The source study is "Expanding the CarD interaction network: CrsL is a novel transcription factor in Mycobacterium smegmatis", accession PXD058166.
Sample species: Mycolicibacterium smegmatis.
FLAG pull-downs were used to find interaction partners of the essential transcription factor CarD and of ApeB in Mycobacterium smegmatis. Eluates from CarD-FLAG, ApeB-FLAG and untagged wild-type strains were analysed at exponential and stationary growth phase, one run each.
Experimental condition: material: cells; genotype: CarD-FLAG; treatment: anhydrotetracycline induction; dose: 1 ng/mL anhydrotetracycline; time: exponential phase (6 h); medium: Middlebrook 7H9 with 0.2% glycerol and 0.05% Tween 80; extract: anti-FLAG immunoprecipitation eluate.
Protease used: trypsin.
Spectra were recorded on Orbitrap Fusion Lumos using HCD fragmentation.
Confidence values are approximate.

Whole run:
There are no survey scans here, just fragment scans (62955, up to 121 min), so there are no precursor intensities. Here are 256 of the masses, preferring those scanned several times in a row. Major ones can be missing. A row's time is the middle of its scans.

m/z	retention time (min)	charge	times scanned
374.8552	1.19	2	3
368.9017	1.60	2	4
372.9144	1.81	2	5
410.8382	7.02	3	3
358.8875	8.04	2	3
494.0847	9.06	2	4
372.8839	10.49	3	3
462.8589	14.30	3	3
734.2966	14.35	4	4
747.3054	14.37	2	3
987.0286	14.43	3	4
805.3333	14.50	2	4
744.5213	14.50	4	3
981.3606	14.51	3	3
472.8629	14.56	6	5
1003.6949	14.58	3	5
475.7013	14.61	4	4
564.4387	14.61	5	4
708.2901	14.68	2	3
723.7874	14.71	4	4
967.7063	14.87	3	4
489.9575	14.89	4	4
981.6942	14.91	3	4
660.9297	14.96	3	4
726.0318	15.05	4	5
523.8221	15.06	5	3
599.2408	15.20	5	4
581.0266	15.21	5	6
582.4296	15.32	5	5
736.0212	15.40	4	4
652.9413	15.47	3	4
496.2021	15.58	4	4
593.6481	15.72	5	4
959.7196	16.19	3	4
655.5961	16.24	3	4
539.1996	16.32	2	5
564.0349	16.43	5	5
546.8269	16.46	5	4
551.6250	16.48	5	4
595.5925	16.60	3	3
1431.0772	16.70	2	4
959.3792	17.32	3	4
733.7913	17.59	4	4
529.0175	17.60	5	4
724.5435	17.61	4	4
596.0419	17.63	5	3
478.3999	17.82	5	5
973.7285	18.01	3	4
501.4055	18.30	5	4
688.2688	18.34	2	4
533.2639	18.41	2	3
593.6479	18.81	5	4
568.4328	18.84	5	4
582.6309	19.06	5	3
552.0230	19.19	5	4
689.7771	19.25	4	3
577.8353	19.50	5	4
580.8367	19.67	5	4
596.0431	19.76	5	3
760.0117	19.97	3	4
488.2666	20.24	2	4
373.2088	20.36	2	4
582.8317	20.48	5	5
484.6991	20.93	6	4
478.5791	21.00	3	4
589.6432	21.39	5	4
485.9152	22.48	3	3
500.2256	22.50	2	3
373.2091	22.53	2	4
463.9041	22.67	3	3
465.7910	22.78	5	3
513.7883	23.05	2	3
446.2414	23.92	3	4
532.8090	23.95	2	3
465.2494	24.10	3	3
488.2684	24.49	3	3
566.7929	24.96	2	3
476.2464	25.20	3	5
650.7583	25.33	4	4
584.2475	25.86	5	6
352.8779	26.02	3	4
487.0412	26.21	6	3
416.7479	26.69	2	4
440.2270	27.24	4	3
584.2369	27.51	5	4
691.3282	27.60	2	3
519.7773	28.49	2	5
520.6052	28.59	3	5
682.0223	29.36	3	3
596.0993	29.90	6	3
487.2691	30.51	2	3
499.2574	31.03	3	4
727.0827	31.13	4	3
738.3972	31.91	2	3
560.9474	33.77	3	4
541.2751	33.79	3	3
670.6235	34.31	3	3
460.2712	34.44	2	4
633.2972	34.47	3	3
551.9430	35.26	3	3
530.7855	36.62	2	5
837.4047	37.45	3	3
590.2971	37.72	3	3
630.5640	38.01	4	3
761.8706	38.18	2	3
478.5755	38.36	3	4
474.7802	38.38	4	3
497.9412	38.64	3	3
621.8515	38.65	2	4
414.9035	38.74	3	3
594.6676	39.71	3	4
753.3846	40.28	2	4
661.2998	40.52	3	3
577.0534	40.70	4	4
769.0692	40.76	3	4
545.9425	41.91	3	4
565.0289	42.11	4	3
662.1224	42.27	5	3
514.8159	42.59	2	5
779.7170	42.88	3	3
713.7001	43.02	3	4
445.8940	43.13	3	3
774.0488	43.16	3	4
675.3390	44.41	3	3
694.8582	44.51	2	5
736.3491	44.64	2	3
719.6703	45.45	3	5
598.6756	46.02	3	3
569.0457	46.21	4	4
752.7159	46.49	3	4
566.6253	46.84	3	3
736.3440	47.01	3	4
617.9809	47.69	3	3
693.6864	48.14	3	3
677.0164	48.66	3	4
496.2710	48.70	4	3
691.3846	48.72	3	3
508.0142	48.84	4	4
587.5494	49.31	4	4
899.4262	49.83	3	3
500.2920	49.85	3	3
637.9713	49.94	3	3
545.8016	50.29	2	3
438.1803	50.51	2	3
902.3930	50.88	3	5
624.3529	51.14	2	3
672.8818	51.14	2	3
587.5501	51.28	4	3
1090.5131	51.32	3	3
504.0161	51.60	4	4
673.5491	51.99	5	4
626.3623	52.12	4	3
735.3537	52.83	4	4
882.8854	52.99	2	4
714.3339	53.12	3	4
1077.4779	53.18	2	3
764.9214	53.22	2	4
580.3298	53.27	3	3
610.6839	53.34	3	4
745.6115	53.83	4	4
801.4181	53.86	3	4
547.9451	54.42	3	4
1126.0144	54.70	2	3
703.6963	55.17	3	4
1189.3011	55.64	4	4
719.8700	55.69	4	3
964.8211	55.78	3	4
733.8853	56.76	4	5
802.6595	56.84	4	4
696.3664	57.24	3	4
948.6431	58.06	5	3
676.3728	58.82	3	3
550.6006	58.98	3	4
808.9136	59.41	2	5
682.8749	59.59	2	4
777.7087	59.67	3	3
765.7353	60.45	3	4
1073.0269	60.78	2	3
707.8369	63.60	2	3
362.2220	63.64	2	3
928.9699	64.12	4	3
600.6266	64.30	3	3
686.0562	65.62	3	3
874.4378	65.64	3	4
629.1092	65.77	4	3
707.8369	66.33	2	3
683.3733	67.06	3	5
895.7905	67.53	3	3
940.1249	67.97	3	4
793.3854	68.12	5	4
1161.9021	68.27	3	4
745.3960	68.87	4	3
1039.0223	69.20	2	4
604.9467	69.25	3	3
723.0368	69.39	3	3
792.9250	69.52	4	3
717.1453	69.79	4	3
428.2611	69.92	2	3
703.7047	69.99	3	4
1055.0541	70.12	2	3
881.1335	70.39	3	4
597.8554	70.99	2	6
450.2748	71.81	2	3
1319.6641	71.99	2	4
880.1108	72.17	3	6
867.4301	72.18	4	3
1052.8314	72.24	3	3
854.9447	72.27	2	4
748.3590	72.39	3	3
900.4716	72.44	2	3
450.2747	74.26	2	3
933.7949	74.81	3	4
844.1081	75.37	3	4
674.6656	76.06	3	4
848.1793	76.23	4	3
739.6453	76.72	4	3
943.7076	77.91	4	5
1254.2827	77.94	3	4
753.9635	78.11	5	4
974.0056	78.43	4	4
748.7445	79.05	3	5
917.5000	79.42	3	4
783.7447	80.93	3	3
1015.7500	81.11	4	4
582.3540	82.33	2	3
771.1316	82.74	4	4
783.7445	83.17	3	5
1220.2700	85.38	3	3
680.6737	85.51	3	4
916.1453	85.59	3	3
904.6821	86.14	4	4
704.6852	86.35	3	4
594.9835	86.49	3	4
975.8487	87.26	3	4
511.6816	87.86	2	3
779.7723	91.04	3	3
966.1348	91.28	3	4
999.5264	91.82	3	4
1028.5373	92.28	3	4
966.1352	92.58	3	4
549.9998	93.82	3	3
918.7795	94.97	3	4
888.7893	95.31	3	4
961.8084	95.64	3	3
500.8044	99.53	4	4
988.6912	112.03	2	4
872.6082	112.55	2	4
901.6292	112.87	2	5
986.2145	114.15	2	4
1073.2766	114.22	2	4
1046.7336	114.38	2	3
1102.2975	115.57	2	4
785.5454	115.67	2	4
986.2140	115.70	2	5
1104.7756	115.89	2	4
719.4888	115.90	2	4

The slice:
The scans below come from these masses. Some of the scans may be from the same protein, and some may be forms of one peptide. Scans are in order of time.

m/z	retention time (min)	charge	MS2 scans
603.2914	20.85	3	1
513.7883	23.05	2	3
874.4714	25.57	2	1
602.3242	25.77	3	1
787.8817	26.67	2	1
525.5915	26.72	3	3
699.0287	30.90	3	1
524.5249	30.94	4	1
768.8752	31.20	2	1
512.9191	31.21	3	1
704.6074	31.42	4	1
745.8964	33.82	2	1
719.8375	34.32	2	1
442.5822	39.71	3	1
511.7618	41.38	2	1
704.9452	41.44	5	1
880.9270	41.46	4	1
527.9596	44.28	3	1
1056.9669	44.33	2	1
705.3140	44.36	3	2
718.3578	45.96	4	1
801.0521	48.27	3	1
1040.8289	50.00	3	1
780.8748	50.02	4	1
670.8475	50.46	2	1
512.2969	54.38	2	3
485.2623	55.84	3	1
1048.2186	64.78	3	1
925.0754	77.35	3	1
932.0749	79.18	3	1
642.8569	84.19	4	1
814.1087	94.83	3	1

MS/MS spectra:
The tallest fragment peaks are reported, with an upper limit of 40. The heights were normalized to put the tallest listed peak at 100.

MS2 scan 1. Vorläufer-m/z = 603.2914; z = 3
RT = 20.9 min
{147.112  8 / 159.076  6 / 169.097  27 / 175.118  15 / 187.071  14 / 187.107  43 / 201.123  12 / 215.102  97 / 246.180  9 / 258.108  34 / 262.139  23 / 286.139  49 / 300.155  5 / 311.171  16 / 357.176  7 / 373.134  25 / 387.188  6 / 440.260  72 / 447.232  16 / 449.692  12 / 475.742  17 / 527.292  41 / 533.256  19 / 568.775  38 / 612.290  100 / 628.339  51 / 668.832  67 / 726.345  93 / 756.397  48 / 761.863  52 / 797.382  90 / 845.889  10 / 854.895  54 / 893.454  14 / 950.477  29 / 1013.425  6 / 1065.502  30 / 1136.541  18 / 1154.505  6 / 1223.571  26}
Proposed peptides:
1. VDAADLSADGHQTSPPAR (prob. 99%)
What each peak is: 175.12 y1 +R; 440.26 y4 +PPA; 527.29 y5 +S; 628.34 y6 +T; 756.40 y7 +Q; 893.45 y8 +H; 447.23 y8^2; 950.48 y9 +G; 475.74 y9^2; 1065.50 y10 +D; 533.26 y10^2; 1136.54 y11 +A; 568.78 y11^2; 1223.57 y12 +S; 612.29 y12^2; 668.83 y13^2 +L; 726.35 y14^2 +D; 761.86 y15^2 +A; 797.38 y16^2 +A; 854.90 y17^2 +D; 215.10 b2 +VD; 286.14 b3 +A; 357.18 b4 +A; 845.89 y17-H2O^2; 187.11 a2; 159.08 internal SA; 169.10 internal PA; 187.07 internal DA; 201.12 internal LS; 258.11 internal DAA; 300.16 internal ADL; 373.13 internal DAAD; 387.19 internal ADLS

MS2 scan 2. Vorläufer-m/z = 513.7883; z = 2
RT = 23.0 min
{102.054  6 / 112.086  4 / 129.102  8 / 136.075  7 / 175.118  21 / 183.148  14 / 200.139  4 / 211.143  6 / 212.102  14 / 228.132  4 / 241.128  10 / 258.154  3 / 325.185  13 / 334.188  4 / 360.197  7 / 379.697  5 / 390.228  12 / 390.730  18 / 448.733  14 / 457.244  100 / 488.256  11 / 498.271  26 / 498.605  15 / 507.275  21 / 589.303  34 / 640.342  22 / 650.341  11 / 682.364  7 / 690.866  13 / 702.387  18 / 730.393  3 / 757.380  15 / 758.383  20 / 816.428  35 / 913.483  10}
Proposed peptides:
1. LPNLTQGQR (prob. 99%)
What each peak is: 175.12 y1 +R; 360.20 y3 +GQ; 488.26 y4 +Q; 589.30 y5 +T; 702.39 y6 +L; 816.43 y7 +N; 913.48 y8 +P; 457.24 y8^2; 211.14 b2 +LP; 325.19 b3 +N; 448.73 y8-NH3^2; 183.15 a2; 200.14 internal NL-CO; 212.10 internal PN; 228.13 internal NL; 112.09 immonium R-NH3

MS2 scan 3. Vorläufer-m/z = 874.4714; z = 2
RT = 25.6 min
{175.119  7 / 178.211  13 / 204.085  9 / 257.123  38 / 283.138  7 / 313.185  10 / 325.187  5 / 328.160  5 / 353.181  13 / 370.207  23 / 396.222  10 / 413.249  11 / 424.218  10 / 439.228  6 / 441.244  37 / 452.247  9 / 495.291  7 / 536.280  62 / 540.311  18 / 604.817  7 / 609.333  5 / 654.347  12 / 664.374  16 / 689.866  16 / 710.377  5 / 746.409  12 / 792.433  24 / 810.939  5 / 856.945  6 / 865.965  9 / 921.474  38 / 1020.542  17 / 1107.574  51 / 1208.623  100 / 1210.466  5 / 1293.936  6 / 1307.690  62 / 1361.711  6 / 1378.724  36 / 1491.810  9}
Proposed peptides:
1. GAQLAVTSVEQKPYTR (prob. 99%)
What each peak is: 175.12 y1 +R; 439.23 y3 +YT; 536.28 y4 +P; 664.37 y5 +K; 792.43 y6 +Q; 921.47 y7 +E; 1020.54 y8 +V; 1107.57 y9 +S; 1208.62 y10 +T; 604.82 y10^2; 1307.69 y11 +V; 654.35 y11^2; 1378.72 y12 +A; 689.87 y12^2; 1491.81 y13 +L; 746.41 y13^2; 257.12 b3 +GAQ; 370.21 b4 +L; 441.24 b5 +A; 540.31 b6 +V; 1361.71 y12-NH3; 353.18 b4-NH3; 424.22 b5-NH3; 710.38 b8-H2O; 413.25 a5; 313.19 internal AQL

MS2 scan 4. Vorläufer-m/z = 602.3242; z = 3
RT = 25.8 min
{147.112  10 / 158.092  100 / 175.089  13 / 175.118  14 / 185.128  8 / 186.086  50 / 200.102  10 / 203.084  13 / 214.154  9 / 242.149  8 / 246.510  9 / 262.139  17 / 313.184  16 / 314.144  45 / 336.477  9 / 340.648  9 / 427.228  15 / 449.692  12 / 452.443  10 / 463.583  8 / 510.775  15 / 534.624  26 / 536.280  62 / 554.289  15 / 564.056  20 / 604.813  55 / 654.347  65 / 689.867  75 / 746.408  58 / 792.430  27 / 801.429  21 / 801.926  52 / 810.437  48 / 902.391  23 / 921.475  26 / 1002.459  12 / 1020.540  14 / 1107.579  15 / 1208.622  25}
Against scan 3, this peptide measures about 57.02 Da heavier. Shared peaks include scan 3's y7, y8, y9, y10, y10^2, y11^2, y12^2 and y13^2. Moved by the same mass: scan 3's b3 to 314.14, b4 to 427.23.
Proposed peptides:
1. (+57.02)-GAQLAVTSVEQKPYTR (prob. 70%)
What each peak is: 175.12 y1 +R; 536.28 y4 +PYT; 792.43 y6 +QK; 921.48 y7 +E; 1020.54 y8 +V; 510.78 y8^2; 1107.58 y9 +S; 554.29 y9^2; 1208.62 y10 +T; 604.81 y10^2; 654.35 y11^2 +V; 689.87 y12^2 +A; 746.41 y13^2 +L; 810.44 y14^2 +Q; 186.09 b2 +(+57.02)-GA; 314.14 b3 +Q; 427.23 b4 +L; 801.43 y14-H2O^2; 801.93 y14-NH3^2; 158.09 a2; 185.13 internal LA; 200.10 internal AQ; 214.15 internal QL-CO; 242.15 internal QL; 313.18 internal AQL

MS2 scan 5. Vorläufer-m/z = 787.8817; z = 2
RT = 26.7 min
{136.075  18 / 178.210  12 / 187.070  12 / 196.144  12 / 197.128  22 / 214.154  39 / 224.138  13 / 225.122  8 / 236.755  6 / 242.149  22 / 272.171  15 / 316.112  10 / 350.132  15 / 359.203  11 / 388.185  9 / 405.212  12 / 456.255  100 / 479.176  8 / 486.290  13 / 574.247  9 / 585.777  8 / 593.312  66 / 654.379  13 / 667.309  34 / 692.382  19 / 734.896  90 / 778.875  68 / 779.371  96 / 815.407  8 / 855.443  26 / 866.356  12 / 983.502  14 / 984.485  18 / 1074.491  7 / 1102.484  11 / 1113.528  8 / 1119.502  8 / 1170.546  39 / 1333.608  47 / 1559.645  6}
Proposed peptides:
1. QLYGEEYVHPSPR (prob. 99%)
What each peak is: 272.17 y2 +PR; 359.20 y3 +S; 456.26 y4 +P; 593.31 y5 +H; 692.38 y6 +V; 855.44 y7 +Y; 984.49 y8 +E; 1113.53 y9 +E; 1170.55 y10 +G; 585.78 y10^2; 1333.61 y11 +Y; 667.31 y11^2; 242.15 b2 +QL; 405.21 b3 +Y; 1119.50 b9; 224.14 b2-H2O; 225.12 b2-NH3; 388.19 b3-NH3; 574.25 b5-NH3; 866.36 b7-NH3; 1102.48 b9-NH3; 214.15 a2; 778.88 prec-H2O^2; 779.37 prec-NH3^2; 187.07 internal GE; 316.11 internal GEE; 350.13 internal YGE; 479.18 internal YGEE; 136.08 immonium Y

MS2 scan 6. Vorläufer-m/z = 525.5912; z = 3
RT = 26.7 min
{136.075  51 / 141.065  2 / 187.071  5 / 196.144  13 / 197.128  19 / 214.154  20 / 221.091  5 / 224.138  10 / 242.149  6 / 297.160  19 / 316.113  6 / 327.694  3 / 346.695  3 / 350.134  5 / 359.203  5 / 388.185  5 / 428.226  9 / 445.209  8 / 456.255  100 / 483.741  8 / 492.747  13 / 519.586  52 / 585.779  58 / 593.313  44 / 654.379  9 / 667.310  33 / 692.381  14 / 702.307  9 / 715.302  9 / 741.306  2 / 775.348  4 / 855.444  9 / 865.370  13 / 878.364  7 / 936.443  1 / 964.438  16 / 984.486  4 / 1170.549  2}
The same neutral mass as scan 5, in a different charge state and at about the same time. The peaks in common include that scan's y4, y5, y6, y7, y8, y10, y10^2 and y11^2.
Proposed peptides:
1. QLYGEEYVHPSPR (prob. 99%)
What each peak is: 359.20 y3 +SPR; 456.26 y4 +P; 593.31 y5 +H; 297.16 y5^2; 692.38 y6 +V; 346.70 y6^2; 855.44 y7 +Y; 428.23 y7^2; 984.49 y8 +E; 492.75 y8^2; 1170.55 y10 +GE; 585.78 y10^2; 667.31 y11^2 +Y; 242.15 b2 +QL; 483.74 y8-H2O^2; 224.14 b2-H2O; 388.19 b3-NH3; 445.21 b4-NH3; 702.31 b6-H2O; 865.37 b7-H2O; 964.44 b8-H2O; 214.15 a2; 519.59 prec-H2O^3; 187.07 internal GE; 221.09 internal YG; 316.11 internal GEE; 350.13 internal YGE; 136.08 immonium Y

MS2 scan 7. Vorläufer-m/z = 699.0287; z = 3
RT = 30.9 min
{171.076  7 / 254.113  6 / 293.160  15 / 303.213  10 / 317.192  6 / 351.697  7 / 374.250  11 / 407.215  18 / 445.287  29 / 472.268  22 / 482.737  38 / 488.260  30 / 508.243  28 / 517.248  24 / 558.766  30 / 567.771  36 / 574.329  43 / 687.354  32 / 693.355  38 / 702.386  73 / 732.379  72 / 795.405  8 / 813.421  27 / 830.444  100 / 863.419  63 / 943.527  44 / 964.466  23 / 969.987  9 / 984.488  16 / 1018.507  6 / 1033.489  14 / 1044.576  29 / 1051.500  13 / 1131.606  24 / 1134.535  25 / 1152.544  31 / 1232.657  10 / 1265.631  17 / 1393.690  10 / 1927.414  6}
Proposed peptides:
1. RPYAPFMTSTLQQEAARK (prob. 99%)
What each peak is: 303.21 y2 +RK; 374.25 y3 +A; 445.29 y4 +A; 574.33 y5 +E; 702.39 y6 +Q; 351.70 y6^2; 830.44 y7 +Q; 943.53 y8 +L; 472.27 y8^2; 1044.58 y9 +T; 1131.61 y10 +S; 1232.66 y11 +T; 969.99 y17^2; 488.26 b4; 293.16 b5^2 +P; 732.38 b6 +F; 863.42 b7 +M; 964.47 b8 +T; 482.74 b8^2; 1051.50 b9 +S; 1152.54 b10 +T; 1265.63 b11 +L; 1393.69 b12 +Q; 813.42 y7-NH3; 407.22 y7-NH3^2; 795.41 y14-H2O^2; 1033.49 b9-H2O; 517.25 b9-H2O^2; 1134.54 b10-H2O; 567.77 b10-H2O^2; 693.36 prec-NH3^3

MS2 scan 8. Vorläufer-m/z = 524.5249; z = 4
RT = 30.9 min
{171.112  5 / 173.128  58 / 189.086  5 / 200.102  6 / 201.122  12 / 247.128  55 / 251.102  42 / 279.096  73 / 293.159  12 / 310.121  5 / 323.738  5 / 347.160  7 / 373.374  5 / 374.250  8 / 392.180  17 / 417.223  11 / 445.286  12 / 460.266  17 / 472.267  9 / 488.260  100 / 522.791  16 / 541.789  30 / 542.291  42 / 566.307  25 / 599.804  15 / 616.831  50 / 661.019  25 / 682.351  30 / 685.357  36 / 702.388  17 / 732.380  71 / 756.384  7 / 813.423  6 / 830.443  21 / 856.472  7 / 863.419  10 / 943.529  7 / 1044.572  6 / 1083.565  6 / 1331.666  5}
The same neutral mass as scan 7, in a different charge state and at about the same time. The peaks in common include that scan's b7, y3, y4, y6, y7, y8, y8^2 and y9.
Proposed peptides:
1. RPYAPFMTSTLQQEAARK (prob. 99%)
What each peak is: 374.25 y3 +ARK; 445.29 y4 +A; 702.39 y6 +QE; 830.44 y7 +Q; 943.53 y8 +L; 472.27 y8^2; 1044.57 y9 +T; 522.79 y9^2; 566.31 y10^2 +S; 616.83 y11^2 +T; 682.35 y12^2 +M; 417.22 b3 +RPY; 488.26 b4 +A; 293.16 b5^2 +P; 732.38 b6 +F; 863.42 b7 +M; 685.36 y6-NH3; 813.42 y7-NH3; 460.27 a4; 189.09 internal TS

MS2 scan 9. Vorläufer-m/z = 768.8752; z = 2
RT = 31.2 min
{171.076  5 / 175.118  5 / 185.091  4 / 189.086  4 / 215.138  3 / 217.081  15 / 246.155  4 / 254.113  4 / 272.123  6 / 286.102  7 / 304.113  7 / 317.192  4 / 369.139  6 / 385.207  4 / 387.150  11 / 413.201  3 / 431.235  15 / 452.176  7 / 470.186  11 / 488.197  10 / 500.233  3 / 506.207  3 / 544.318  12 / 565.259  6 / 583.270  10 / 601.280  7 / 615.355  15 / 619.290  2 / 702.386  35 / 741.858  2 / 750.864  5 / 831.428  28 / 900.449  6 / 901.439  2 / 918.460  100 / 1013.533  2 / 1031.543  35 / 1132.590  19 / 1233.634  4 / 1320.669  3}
Proposed peptides:
1. TDSTTLSESAINAAR (prob. 99%)
What each peak is: 175.12 y1 +R; 246.16 y2 +A; 317.19 y3 +A; 431.24 y4 +N; 544.32 y5 +I; 615.36 y6 +A; 702.39 y7 +S; 831.43 y8 +E; 918.46 y9 +S; 1031.54 y10 +L; 1132.59 y11 +T; 1233.63 y12 +T; 1320.67 y13 +S; 217.08 b2 +TD; 304.11 b3 +S; 506.21 b5 +TT; 619.29 b6 +L; 900.45 y9-H2O; 901.44 y9-NH3; 1013.53 y10-H2O; 286.10 b3-H2O; 387.15 b4-H2O; 488.20 b5-H2O; 601.28 b6-H2O; 189.09 a2; 215.14 internal TL

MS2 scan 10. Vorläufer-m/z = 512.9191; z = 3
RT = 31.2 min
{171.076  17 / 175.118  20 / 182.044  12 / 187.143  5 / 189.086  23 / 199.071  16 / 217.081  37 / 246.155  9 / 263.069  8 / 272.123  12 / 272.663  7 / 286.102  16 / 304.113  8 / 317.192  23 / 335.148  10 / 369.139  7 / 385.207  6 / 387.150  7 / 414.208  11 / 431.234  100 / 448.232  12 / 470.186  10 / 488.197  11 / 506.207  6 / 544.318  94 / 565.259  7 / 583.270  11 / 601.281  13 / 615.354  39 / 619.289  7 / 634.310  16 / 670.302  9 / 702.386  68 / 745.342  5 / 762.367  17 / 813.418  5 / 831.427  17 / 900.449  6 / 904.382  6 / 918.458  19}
Same neutral mass as scan 9, in a different charge state and at about the same time. Recurring here: scan 9's y2, y3, y4, y5, y6, y7, y8 and y9.
Proposed peptides:
1. TDSTTLSESAINAAR (prob. 99%)
What each peak is: 175.12 y1 +R; 246.16 y2 +A; 317.19 y3 +A; 431.23 y4 +N; 544.32 y5 +I; 272.66 y5^2; 615.35 y6 +A; 702.39 y7 +S; 831.43 y8 +E; 918.46 y9 +S; 217.08 b2 +TD; 304.11 b3 +S; 506.21 b5 +TT; 619.29 b6 +L; 414.21 y4-NH3; 813.42 y8-H2O; 900.45 y9-H2O; 199.07 b2-H2O; 286.10 b3-H2O; 387.15 b4-H2O; 488.20 b5-H2O; 601.28 b6-H2O; 904.38 b9-H2O; 189.09 a2

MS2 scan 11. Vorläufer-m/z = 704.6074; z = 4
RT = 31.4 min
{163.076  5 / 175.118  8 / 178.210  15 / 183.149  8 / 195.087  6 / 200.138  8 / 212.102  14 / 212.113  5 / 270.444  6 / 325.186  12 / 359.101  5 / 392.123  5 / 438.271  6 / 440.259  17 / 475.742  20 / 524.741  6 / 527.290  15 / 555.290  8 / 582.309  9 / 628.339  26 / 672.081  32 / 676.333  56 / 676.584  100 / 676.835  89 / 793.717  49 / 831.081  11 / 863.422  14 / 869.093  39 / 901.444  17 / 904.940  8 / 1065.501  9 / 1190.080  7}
Compared with scan 1, this peptide measures about 1007.55 Da heavier. The peaks in common include scan 1's y1, y4, y5, y6, y9^2 and y10.
Proposed peptides:
1. LPNLTQGQRVDAADLSADGHQTSPPAR (prob. 90%)
What each peak is: 175.12 y1 +R; 440.26 y4 +PPA; 527.29 y5 +S; 628.34 y6 +T; 475.74 y9^2 +GHQ; 1065.50 y10 +D; 831.08 y24^3; 869.09 y25^3 +N; 901.44 y26^3 +P; 676.33 y26^4; 325.19 b3 +LPN; 438.27 b4 +L; 524.74 y10-NH3^2; 183.15 a2; 676.58 y26^4 isotope; 676.84 y26^4 2nd isotope

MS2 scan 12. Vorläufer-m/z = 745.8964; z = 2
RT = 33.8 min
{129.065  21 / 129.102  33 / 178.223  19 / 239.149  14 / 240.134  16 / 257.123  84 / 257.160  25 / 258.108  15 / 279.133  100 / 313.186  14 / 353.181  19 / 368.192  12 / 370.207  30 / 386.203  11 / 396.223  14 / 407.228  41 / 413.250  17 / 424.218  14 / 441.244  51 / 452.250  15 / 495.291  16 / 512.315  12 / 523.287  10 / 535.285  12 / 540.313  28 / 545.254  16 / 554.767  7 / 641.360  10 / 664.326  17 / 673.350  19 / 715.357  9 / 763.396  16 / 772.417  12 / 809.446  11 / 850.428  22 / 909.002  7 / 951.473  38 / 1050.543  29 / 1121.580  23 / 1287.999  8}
Relative to scan 3, this peptide measures about 257.15 Da lighter. Recurring here: that scan's b3, b4, b5 and b6. Shifted by that mass: scan 3's y4 to 279.13 (y2 here), y5 to 407.23 (y3 here), y6 to 535.29 (y4 here), y7 to 664.33 (y5 here), y8 to 763.40 (y6 here).
Proposed peptides:
1. GAQLAVTSVEQKPY (prob. 99%)
What each peak is: 279.13 y2 +PY; 407.23 y3 +K; 535.29 y4 +Q; 664.33 y5 +E; 763.40 y6 +V; 850.43 y7 +S; 951.47 y8 +T; 1050.54 y9 +V; 1121.58 y10 +A; 129.07 b2 +GA; 257.12 b3 +Q; 370.21 b4 +L; 441.24 b5 +A; 540.31 b6 +V; 641.36 b7 +T; 673.35 y12-NH3^2; 353.18 b4-NH3; 424.22 b5-NH3; 523.29 b6-NH3; 809.45 b9-H2O; 413.25 a5; 512.32 a6; 257.16 internal QK; 258.11 internal EQ; 313.19 internal AQL; 368.19 internal EQK-H2O; 386.20 internal EQK

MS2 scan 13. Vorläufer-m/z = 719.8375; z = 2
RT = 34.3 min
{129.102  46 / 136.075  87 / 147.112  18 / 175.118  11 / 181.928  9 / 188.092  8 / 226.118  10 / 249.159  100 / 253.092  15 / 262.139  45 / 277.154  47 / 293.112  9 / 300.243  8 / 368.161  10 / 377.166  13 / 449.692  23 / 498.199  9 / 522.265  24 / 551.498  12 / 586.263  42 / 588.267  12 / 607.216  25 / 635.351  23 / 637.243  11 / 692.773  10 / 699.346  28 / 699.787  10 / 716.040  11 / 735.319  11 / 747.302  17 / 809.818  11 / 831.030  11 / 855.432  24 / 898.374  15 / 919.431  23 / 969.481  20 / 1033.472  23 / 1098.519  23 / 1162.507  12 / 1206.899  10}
Proposed peptides:
1. LYENGYITYM(+15.99)R (prob. 99%)
What each peak is: 175.12 y1 +R; 586.26 y4 +TYM(+15.99); 699.35 y5 +I; 919.43 y7 +GY; 1033.47 y8 +N; 1162.51 y9 +E; 277.15 b2 +LY; 522.27 y4-CH4SO; 635.35 y5-CH4SO; 855.43 y7-CH4SO; 969.48 y8-CH4SO; 1098.52 y9-CH4SO; 249.16 a2; 293.11 internal YE; 136.08 immonium Y

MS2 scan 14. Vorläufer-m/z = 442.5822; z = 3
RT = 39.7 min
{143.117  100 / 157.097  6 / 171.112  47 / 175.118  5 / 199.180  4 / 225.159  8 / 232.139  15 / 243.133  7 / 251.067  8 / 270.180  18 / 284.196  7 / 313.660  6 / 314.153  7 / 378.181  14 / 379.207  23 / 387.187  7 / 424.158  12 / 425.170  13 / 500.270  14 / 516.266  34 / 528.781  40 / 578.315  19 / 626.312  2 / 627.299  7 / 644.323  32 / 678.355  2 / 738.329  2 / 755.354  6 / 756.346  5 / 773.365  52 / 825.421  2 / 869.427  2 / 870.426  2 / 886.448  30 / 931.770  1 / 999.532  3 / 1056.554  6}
Proposed peptides:
1. AVVGLLEQHFGR (prob. 99%)
What each peak is: 175.12 y1 +R; 232.14 y2 +G; 379.21 y3 +F; 516.27 y4 +H; 644.32 y5 +Q; 773.37 y6 +E; 387.19 y6^2; 886.45 y7 +L; 999.53 y8 +L; 500.27 y8^2; 1056.55 y9 +G; 528.78 y9^2; 578.32 y10^2 +V; 171.11 b2 +AV; 270.18 b3 +V; 627.30 y5-NH3; 314.15 y5-NH3^2; 755.35 y6-H2O; 756.35 y6-NH3; 378.18 y6-H2O^2; 869.43 y7-NH3; 143.12 a2; 157.10 internal VG; 243.13 internal LE; 284.20 internal GLL; 870.43 y7-NH3 isotope

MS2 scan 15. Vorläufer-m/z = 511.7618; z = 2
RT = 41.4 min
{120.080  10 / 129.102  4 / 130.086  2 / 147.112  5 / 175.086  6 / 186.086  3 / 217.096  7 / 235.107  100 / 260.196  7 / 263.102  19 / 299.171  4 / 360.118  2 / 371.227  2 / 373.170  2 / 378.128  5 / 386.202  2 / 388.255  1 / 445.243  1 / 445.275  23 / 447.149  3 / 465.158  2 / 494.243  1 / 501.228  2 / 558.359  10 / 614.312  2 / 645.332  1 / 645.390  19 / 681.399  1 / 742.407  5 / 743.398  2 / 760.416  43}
Proposed peptides:
1. DFDSLGQLK (prob. 99%)
What each peak is: 147.11 y1 +K; 260.20 y2 +L; 388.26 y3 +Q; 445.28 y4 +G; 558.36 y5 +L; 645.39 y6 +S; 760.42 y7 +D; 263.10 b2 +DF; 378.13 b3 +D; 465.16 b4 +S; 129.10 y1-H2O; 130.09 y1-NH3; 371.23 y3-NH3; 742.41 y7-H2O; 445.24 y8-H2O^2; 360.12 b3-H2O; 447.15 b4-H2O; 235.11 a2; 186.09 internal GQ; 299.17 internal LGQ; 373.17 internal DSLG; 386.20 internal SLGQ; 120.08 immonium F

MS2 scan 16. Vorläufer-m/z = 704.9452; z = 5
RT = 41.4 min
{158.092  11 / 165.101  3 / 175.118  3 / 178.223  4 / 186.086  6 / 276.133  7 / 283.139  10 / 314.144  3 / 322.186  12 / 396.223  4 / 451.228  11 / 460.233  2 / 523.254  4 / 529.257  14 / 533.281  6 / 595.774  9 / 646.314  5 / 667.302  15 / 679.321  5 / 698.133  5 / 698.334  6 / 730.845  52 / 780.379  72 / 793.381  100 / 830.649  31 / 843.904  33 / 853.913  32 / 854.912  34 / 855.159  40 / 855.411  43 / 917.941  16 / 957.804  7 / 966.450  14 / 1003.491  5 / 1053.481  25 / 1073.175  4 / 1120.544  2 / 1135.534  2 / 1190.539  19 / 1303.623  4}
Proposed peptides:
1. NAQEAHEAIRPAGDVFQTPGQLHSALDTDEFR (prob. 99%)
What each peak is: 175.12 y1 +R; 322.19 y2 +F; 451.23 y3 +E; 667.30 y5 +TD; 966.45 y8 +ALD; 1053.48 y9 +S; 1190.54 y10 +H; 595.77 y10^2; 1303.62 y11 +L; 793.38 y14^2 +PGQ; 529.26 y14^3; 843.90 y15^2 +T; 186.09 b2 +NA; 314.14 b3 +Q; 1120.54 b10; 730.85 b14^2; 780.38 b15^2 +V; 853.91 b16^2 +F; 917.94 b17^2 +Q; 158.09 a2; 276.13 internal FQ; 283.14 internal PGQ; 396.22 internal PGQL; 533.28 internal PGQLH

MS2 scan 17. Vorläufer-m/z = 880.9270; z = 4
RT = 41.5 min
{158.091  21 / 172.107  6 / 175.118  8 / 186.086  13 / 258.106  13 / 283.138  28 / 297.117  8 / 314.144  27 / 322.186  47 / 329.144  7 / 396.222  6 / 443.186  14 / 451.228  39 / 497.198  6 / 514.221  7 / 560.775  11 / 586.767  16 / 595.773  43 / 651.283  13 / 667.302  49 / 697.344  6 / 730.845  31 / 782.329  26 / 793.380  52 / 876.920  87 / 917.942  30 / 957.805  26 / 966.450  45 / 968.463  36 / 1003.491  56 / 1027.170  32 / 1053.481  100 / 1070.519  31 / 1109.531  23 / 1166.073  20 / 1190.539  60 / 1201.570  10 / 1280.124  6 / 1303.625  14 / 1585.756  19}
The same neutral mass as scan 16, in a different charge state and at about the same time. Shared peaks include that scan's y3, y5, y8, y9, y10, y10^2, y11 and y14^2.
Proposed peptides:
1. NAQEAHEAIRPAGDVFQTPGQLHSALDTDEFR (prob. 99%)
What each peak is: 175.12 y1 +R; 322.19 y2 +F; 451.23 y3 +E; 667.30 y5 +TD; 782.33 y6 +D; 966.45 y8 +AL; 1053.48 y9 +S; 1190.54 y10 +H; 595.77 y10^2; 1303.63 y11 +L; 1585.76 y14 +PGQ; 793.38 y14^2; 186.09 b2 +NA; 314.14 b3 +Q; 443.19 b4 +E; 514.22 b5 +A; 651.28 b6 +H; 560.78 b10^2; 730.85 b14^2; 917.94 b17^2 +VFQ; 968.46 b18^2 +T; 1109.53 b21^2 +PGQ; 1166.07 b22^2 +L; 586.77 y10-H2O^2; 297.12 b3-NH3; 497.20 b5-NH3; 158.09 a2; 258.11 internal QE; 283.14 internal PGQ; 329.14 internal AQE; 396.22 internal PGQL

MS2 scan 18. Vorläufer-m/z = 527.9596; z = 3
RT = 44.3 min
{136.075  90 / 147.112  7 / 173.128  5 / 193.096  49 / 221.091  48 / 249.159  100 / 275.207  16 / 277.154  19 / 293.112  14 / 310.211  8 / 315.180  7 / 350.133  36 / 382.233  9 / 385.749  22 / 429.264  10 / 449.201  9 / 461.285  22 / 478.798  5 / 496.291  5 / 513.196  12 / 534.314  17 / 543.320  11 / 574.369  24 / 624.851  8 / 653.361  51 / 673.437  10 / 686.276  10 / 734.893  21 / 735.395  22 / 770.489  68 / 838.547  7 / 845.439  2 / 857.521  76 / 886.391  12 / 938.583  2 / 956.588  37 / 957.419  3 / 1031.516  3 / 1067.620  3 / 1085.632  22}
Proposed peptides:
1. LYGYEVSPVLWKK (prob. 99%)
What each peak is: 147.11 y1 +K; 275.21 y2 +K; 461.29 y3 +W; 574.37 y4 +L; 673.44 y5 +V; 770.49 y6 +P; 385.75 y6^2; 857.52 y7 +S; 429.26 y7^2; 956.59 y8 +V; 478.80 y8^2; 1085.63 y9 +E; 543.32 y9^2; 624.85 y10^2 +Y; 653.36 y11^2 +G; 734.89 y12^2 +Y; 277.15 b2 +LY; 938.58 y8-H2O; 1067.62 y9-H2O; 534.31 y9-H2O^2; 249.16 a2; 193.10 internal YG-CO; 221.09 internal YG; 293.11 internal YE; 310.21 internal PVL; 315.18 internal WK; 350.13 internal GYE; 449.20 internal GYEV; 496.29 internal PVLW; 513.20 internal YGYE; 136.08 immonium Y; 735.40 y12^2 isotope

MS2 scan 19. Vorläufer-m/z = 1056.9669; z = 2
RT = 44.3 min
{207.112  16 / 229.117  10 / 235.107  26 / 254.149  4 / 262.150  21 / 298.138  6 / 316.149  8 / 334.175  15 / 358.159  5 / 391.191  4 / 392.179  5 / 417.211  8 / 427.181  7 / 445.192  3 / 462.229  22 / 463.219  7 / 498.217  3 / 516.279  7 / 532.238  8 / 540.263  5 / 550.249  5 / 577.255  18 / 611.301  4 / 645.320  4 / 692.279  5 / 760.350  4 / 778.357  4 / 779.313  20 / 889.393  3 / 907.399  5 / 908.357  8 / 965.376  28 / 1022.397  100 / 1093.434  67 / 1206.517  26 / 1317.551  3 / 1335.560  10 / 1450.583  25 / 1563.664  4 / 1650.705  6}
Proposed peptides:
1. AYVESIDELAGGESDDAESR (prob. 99%)
What each peak is: 262.15 y2 +SR; 391.19 y3 +E; 462.23 y4 +A; 577.26 y5 +D; 692.28 y6 +D; 779.31 y7 +S; 908.36 y8 +E; 965.38 y9 +G; 1022.40 y10 +G; 1093.43 y11 +A; 1206.52 y12 +L; 1335.56 y13 +E; 1450.58 y14 +D; 1563.66 y15 +I; 1650.71 y16 +S; 235.11 b2 +AY; 334.18 b3 +V; 463.22 b4 +E; 550.25 b5 +S; 778.36 b7 +ID; 907.40 b8 +E; 1317.55 y13-H2O; 532.24 b5-H2O; 645.32 b6-H2O; 760.35 b7-H2O; 889.39 b8-H2O; 207.11 a2; 229.12 internal VE; 298.14 internal VES-H2O; 316.15 internal VES; 358.16 internal IDE; 392.18 internal YVE; 445.19 internal ESID

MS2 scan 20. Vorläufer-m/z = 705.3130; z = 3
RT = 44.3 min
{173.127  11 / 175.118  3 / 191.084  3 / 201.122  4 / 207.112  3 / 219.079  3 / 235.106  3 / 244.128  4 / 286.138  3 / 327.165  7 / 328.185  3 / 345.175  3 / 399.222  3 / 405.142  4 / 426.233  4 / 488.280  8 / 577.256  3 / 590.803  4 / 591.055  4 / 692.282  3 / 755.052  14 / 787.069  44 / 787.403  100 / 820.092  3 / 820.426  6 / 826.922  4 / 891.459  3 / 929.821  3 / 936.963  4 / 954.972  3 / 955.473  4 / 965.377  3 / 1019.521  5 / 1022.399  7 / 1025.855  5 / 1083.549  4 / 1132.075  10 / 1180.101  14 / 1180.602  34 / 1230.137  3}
Proposed peptides:
1. AYVESIDELAGGESDDAESR as its M+1 isotope (prob. 85%)
What each peak is: 175.12 y1 +R; 577.26 y5; 692.28 y6 +D; 965.38 y9 +GES; 1022.40 y10 +G; 235.11 b2 +AY; 207.11 a2

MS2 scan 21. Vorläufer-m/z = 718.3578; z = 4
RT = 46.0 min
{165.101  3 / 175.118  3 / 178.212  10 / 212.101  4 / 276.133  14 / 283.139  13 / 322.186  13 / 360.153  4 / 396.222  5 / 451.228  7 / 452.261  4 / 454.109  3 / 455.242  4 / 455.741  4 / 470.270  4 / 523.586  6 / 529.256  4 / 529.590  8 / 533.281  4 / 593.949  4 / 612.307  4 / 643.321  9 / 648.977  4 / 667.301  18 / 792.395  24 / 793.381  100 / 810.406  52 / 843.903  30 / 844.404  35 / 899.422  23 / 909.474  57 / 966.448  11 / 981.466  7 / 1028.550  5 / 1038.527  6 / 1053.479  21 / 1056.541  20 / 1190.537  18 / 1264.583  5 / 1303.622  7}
Relative to scan 17, this peptide measures about 650.28 Da lighter. The peaks in common include that scan's y2, y3, y5, y8, y9, y10, y11 and y14^2. Moved by the same mass, divided by the ion's charge: that scan's b18^2 to 643.32 (b12^2 here).
Proposed peptides:
1. EAIRPAGDVFQTPGQLHSALDTDEFR (prob. 99%)
What each peak is: 175.12 y1 +R; 322.19 y2 +F; 451.23 y3 +E; 667.30 y5 +TD; 966.45 y8 +ALD; 1053.48 y9 +S; 1190.54 y10 +H; 1303.62 y11 +L; 793.38 y14^2 +PGQ; 529.26 y14^3; 843.90 y15^2 +T; 981.47 y17^2 +FQ; 470.27 b4; 810.41 b8; 909.47 b9 +V; 455.24 b9^2; 1056.54 b10 +F; 643.32 b12^2 +QT; 452.26 b4-H2O; 792.40 b8-H2O; 1038.53 b10-H2O; 1028.55 a10; 276.13 internal FQ; 283.14 internal PGQ; 396.22 internal PGQL; 533.28 internal PGQLH; 455.74 b9^2 isotope; 529.59 y14^3 isotope; 844.40 y15^2 isotope

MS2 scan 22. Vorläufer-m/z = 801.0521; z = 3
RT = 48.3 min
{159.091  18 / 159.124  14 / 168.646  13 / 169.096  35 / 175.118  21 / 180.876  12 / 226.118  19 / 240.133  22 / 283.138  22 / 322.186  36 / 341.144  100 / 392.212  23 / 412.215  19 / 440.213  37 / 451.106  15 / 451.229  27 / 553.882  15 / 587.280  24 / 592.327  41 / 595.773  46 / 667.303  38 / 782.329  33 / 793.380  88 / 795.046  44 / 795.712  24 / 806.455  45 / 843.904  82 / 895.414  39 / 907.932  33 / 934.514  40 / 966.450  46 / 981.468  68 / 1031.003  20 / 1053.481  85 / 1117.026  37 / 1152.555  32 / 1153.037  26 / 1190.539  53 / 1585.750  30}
Compared with scan 21, the neutral mass is about 469.27 Da lighter. The peaks in common include that scan's y3, y5, y8, y9, y10, y14^2, y15^2 and y17^2. Moved by the same mass: scan 21's b8 to 341.14 (b4 here), b9 to 440.21 (b5 here), b10 to 587.28 (b6 here).
Proposed peptides:
1. PAGDVFQTPGQLHSALDTDEFR (prob. 99%)
What each peak is: 175.12 y1 +R; 322.19 y2 +F; 451.23 y3 +E; 667.30 y5 +TD; 782.33 y6 +D; 895.41 y7 +L; 966.45 y8 +A; 1053.48 y9 +S; 1190.54 y10 +H; 595.77 y10^2; 1585.75 y14; 793.38 y14^2; 843.90 y15^2 +T; 907.93 y16^2 +Q; 981.47 y17^2 +F; 1031.00 y18^2 +V; 1117.03 y20^2 +GD; 169.10 b2 +PA; 226.12 b3 +G; 341.14 b4 +D; 440.21 b5 +V; 587.28 b6 +F; 412.22 a5; 795.05 prec-H2O^3; 283.14 internal PGQ

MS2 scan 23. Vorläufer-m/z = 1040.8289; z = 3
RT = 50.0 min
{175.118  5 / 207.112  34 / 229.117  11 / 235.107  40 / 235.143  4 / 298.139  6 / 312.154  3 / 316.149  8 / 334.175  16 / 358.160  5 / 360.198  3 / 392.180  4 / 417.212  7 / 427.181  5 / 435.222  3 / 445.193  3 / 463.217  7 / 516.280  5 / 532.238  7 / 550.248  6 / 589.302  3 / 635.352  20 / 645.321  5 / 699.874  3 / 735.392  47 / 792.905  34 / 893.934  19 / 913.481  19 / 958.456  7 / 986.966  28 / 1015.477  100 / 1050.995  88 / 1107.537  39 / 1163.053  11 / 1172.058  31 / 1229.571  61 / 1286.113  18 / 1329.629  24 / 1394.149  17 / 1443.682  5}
Relative to scan 19, the neutral mass is about 1007.55 Da heavier. Recurring here: that scan's b2, b3, b4 and b5.
Proposed peptides:
1. AYVESIDELAGGESDDAESRLPNLTQGQR (prob. 99%)
What each peak is: 175.12 y1 +R; 360.20 y3 +GQ; 589.30 y5 +TQ; 913.48 y8 +PNL; 635.35 y11^2 +SRL; 699.87 y12^2 +E; 735.39 y13^2 +A; 792.91 y14^2 +D; 893.93 y16^2 +SD; 958.46 y17^2 +E; 986.97 y18^2 +G; 1015.48 y19^2 +G; 1051.00 y20^2 +A; 1107.54 y21^2 +L; 1172.06 y22^2 +E; 1229.57 y23^2 +D; 1286.11 y24^2 +I; 1329.63 y25^2 +S; 1394.15 y26^2 +E; 1443.68 y27^2 +V; 235.11 b2 +AY; 334.18 b3 +V; 463.22 b4 +E; 550.25 b5 +S; 1163.05 y22-H2O^2; 532.24 b5-H2O; 645.32 b6-H2O; 207.11 a2; 435.22 a4; 229.12 internal VE; 298.14 internal VES-H2O; 316.15 internal VES; 358.16 internal IDE; 392.18 internal YVE; 445.19 internal ESID

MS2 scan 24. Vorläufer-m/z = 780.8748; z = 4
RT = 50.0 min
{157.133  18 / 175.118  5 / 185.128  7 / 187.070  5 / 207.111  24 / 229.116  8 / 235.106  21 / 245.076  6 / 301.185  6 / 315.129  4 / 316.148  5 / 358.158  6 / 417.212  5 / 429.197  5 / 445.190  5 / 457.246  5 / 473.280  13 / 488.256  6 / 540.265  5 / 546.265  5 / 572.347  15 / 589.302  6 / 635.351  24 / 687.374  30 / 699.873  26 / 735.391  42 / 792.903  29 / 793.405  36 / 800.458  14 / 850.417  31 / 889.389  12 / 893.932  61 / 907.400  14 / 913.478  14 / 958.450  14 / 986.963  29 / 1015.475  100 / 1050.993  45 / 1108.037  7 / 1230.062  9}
The same neutral mass as scan 23, at another charge and at about the same time. Recurring here: that scan's y12^2, y13^2, y14^2, y16^2, y17^2, y18^2, y19^2 and y20^2.
Proposed peptides:
1. AYVESIDELAGGESDDAESRLPNLTQGQR (prob. 99%)
What each peak is: 175.12 y1 +R; 488.26 y4 +QGQ; 589.30 y5 +T; 913.48 y8 +PNL; 457.25 y8^2; 635.35 y11^2 +SRL; 699.87 y12^2 +E; 735.39 y13^2 +A; 792.90 y14^2 +D; 850.42 y15^2 +D; 893.93 y16^2 +S; 958.45 y17^2 +E; 986.96 y18^2 +G; 1015.48 y19^2 +G; 1050.99 y20^2 +A; 235.11 b2 +AY; 907.40 b8; 889.39 b8-H2O; 207.11 a2; 157.13 internal LA-CO; 185.13 internal LA; 187.07 internal GE; 229.12 internal VE; 245.08 internal DE; 315.13 internal AGGE; 316.15 internal VES; 358.16 internal IDE; 429.20 internal DELA; 445.19 internal ESID; 793.41 y14^2 isotope

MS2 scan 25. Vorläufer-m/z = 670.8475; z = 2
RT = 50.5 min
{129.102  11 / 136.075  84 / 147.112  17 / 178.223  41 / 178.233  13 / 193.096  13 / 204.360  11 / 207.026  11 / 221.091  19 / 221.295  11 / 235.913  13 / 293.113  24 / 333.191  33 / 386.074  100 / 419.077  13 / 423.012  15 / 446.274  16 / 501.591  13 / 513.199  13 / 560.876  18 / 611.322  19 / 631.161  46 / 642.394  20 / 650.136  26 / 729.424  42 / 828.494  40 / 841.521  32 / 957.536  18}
Proposed peptides:
1. YGYEVSPVLWK (prob. 99%)
What each peak is: 147.11 y1 +K; 333.19 y2 +W; 446.27 y3 +L; 642.39 y5 +PV; 729.42 y6 +S; 828.49 y7 +V; 957.54 y8 +E; 221.09 b2 +YG; 513.20 b4 +YE; 129.10 y1-H2O; 193.10 a2; 293.11 internal YE; 136.08 immonium Y

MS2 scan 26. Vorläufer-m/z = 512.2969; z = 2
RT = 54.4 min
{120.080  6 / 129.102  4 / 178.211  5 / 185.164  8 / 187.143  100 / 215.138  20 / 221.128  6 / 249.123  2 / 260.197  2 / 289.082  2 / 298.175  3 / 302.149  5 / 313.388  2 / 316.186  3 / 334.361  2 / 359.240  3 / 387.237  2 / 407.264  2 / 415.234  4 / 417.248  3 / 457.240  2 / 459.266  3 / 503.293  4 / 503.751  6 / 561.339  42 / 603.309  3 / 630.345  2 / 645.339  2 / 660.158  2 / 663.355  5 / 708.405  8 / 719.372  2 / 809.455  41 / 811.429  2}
Proposed peptides:
1. TITFPGFLK (prob. 99%)
What each peak is: 260.20 y2 +LK; 407.26 y3 +F; 561.34 y5 +PG; 708.41 y6 +F; 809.46 y7 +T; 215.14 b2 +TI; 316.19 b3 +T; 129.10 y1-H2O; 298.18 b3-H2O; 187.14 a2; 503.29 prec-H2O^2; 221.13 internal TF-CO; 249.12 internal TF; 302.15 internal FPG; 415.23 internal PGFL; 120.08 immonium F

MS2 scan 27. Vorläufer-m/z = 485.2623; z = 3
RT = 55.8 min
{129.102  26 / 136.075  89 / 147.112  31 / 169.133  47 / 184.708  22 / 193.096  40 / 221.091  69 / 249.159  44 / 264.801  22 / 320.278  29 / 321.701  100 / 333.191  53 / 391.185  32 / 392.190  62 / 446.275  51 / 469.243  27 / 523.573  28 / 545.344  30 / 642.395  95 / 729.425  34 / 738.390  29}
Compared with scan 25, the neutral mass is about 113.08 Da heavier. Shared peaks include scan 25's y1, y2, y3, y5 and y6.
Proposed peptides:
1. LYGYEVSPVLWK (prob. 99%)
What each peak is: 147.11 y1 +K; 333.19 y2 +W; 446.28 y3 +L; 545.34 y4 +V; 642.40 y5 +P; 321.70 y5^2; 729.43 y6 +S; 129.10 y1-H2O; 249.16 a2; 193.10 internal YG-CO; 221.09 internal YG; 136.08 immonium Y

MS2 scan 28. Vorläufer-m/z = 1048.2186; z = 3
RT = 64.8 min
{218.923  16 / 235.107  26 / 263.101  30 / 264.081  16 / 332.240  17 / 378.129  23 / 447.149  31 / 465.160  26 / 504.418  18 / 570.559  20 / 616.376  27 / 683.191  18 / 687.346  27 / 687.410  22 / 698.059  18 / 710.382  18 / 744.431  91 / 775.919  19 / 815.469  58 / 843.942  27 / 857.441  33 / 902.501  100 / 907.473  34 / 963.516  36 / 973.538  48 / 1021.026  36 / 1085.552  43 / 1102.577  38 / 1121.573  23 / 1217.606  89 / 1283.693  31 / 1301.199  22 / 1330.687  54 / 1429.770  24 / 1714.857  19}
Relative to scan 15, this peptide measures about 2120.12 Da heavier. Recurring here: scan 15's b2, b3 and b4.
Proposed peptides:
1. DFDSLGQLKRPDEVLVLDEASAGALASGLR (prob. 90%)
What each peak is: 616.38 y6; 687.41 y7 +A; 744.43 y8 +G; 815.47 y9 +A; 902.50 y10 +S; 973.54 y11 +A; 1102.58 y12 +E; 1217.61 y13 +D; 1330.69 y14 +L; 1429.77 y15 +V; 263.10 b2 +DF; 378.13 b3 +D; 465.16 b4 +S; 857.44 b15^2; 963.52 b17^2 +VL; 1021.03 b18^2 +D; 1085.55 b19^2 +E; 447.15 b4-H2O; 235.11 a2

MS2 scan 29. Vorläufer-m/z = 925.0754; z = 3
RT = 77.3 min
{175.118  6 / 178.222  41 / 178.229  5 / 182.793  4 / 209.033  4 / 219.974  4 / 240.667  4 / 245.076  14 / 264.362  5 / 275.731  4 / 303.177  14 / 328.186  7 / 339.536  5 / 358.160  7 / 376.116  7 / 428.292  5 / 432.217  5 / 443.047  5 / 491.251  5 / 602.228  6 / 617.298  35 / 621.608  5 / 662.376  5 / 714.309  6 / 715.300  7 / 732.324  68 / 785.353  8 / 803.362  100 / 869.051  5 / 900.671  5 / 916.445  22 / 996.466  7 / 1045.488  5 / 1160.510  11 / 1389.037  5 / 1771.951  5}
Proposed peptides:
1. LVDYDFTAAMEDELDEIAN(+0.98)GQEQR (prob. 99%)
What each peak is: 175.12 y1 +R; 303.18 y2 +Q; 432.22 y3 +E; 617.30 y5 +GQ; 732.32 y6 +N(+0.98); 803.36 y7 +A; 916.45 y8 +I; 1045.49 y9 +E; 1160.51 y10 +D; 328.19 b3 +LVD; 491.25 b4 +Y; 996.47 b9; 714.31 y6-H2O; 715.30 y6-NH3; 785.35 y7-H2O; 245.08 internal ED; 358.16 internal DEL; 376.12 internal MED

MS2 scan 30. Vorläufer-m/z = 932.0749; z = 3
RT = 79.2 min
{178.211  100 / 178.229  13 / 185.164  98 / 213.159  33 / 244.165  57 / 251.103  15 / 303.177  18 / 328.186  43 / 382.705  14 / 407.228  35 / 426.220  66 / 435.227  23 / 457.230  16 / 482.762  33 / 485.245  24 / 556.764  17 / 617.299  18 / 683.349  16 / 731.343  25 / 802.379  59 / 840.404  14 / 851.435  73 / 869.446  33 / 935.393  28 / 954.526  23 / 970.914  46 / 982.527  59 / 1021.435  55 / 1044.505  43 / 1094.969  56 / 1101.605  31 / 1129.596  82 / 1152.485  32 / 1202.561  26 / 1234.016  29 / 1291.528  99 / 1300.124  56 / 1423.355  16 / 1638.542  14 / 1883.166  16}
Compared with scan 29, the neutral mass is about 21.00 Da heavier. Shared peaks include that scan's b3, y2 and y5.
Proposed peptides:
1. LVDYDFTAAMEDELDEIANGQEQR with a sodium ion in place of a proton (+21.982 Da); the site is not settled (prob. 90%)
What each peak is: 303.18 y2 +QR; 617.30 y5 +GQE; 731.34 y6 +N; 802.38 y7 +A; 1044.51 y9 +EI; 935.39 y16^2; 970.91 y17^2 +A; 1021.44 y18^2 +T; 1094.97 y19^2 +F; 1152.49 y20^2 +D; 1234.02 y21^2 +Y; 1291.53 y22^2 +D; 213.16 b2 +LV; 328.19 b3 +D; 185.16 a2

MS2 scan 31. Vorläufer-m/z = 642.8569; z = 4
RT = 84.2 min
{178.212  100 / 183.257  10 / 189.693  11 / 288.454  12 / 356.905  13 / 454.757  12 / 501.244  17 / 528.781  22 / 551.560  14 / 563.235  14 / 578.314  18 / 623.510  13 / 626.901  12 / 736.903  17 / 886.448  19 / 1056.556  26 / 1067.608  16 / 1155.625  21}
Compared with scan 14, the neutral mass is about 1242.67 Da heavier. Recurring here: scan 14's y7, y9, y9^2 and y10^2.
Proposed peptides:
1. KGSALVPSWVAFAVVGLLEQHFGR (prob. 60%)
What each peak is: 886.45 y7; 1056.56 y9 +GL; 528.78 y9^2; 1155.63 y10 +V; 578.31 y10^2; 736.90 y13^2 +FAV

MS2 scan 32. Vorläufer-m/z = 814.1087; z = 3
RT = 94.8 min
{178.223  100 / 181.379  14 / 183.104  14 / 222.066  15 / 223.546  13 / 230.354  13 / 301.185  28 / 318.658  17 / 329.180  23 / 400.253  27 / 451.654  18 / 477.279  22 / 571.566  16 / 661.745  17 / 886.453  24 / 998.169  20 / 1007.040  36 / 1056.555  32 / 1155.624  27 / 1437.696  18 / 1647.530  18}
Proposed peptides:
1. GSALVPSWVAFAVVGLLEQHFGR (prob. 60%)
What each peak is: 886.45 y7; 1056.56 y9 +GL; 1155.62 y10 +V; 1007.04 y18^2; 329.18 b4; 301.19 a4

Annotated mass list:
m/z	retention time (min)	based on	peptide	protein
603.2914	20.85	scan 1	VDAADLSADGHQTSPPAR	topA
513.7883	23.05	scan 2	LPNLTQGQR	topA
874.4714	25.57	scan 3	GAQLAVTSVEQKPYTR	topA
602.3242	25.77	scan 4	(+57.02)-GAQLAVTSVEQKPYTR (uncertain)	topA, if the peptide is right
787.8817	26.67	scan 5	QLYGEEYVHPSPR	topA
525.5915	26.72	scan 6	QLYGEEYVHPSPR	topA
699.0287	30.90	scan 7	RPYAPFMTSTLQQEAARK	topA
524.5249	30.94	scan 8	RPYAPFMTSTLQQEAARK	topA
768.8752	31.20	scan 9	TDSTTLSESAINAAR	topA
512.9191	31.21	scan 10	TDSTTLSESAINAAR	topA
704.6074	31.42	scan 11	LPNLTQGQRVDAADLSADGHQTSPPAR	topA
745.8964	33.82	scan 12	GAQLAVTSVEQKPY	topA
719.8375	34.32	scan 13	LYENGYITYM(+15.99)R	topA
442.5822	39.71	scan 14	AVVGLLEQHFGR	topA
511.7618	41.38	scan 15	DFDSLGQLK	topA
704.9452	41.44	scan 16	NAQEAHEAIRPAGDVFQTPGQLHSALDTDEFR	topA
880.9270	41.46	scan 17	NAQEAHEAIRPAGDVFQTPGQLHSALDTDEFR	topA
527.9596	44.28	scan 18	LYGYEVSPVLWKK	topA
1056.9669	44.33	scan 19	AYVESIDELAGGESDDAESR	topA
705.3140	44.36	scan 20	AYVESIDELAGGESDDAESR as its M+1 isotope	topA
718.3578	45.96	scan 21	EAIRPAGDVFQTPGQLHSALDTDEFR	topA
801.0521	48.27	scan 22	PAGDVFQTPGQLHSALDTDEFR	topA
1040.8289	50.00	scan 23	AYVESIDELAGGESDDAESRLPNLTQGQR	topA
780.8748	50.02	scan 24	AYVESIDELAGGESDDAESRLPNLTQGQR	topA
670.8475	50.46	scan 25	YGYEVSPVLWK	topA
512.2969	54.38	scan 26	TITFPGFLK	topA
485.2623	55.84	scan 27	LYGYEVSPVLWK	topA
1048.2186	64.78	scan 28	DFDSLGQLKRPDEVLVLDEASAGALASGLR	topA
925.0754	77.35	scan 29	LVDYDFTAAMEDELDEIAN(+0.98)GQEQR	topA
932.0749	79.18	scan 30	LVDYDFTAAMEDELDEIANGQEQR and a sodium ion in place of a proton (+21.982 Da), position not fixed by the fragments	topA
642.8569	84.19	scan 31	KGSALVPSWVAFAVVGLLEQHFGR (uncertain)	topA, if the peptide is right
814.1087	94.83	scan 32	GSALVPSWVAFAVVGLLEQHFGR (uncertain)	topA, if the peptide is right

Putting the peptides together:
- Scans 1, 2, 3, 5, 6, 7, 8, 9, 10, 11, 12, 13, 14, 15, 16, 17, 18, 19, 20, 21, 22, 23, 24, 25, 26, 27, 28, 29 and 30: 22 peptides of DNA topoisomerase 1 (topA, A0R5D9). These scans cover residues 170-182, 253-316, 331-356, 361-373, 381-412, 456-511 and 560-595 of its 936 residues. Scans 4, 31 and 32 may belong here too.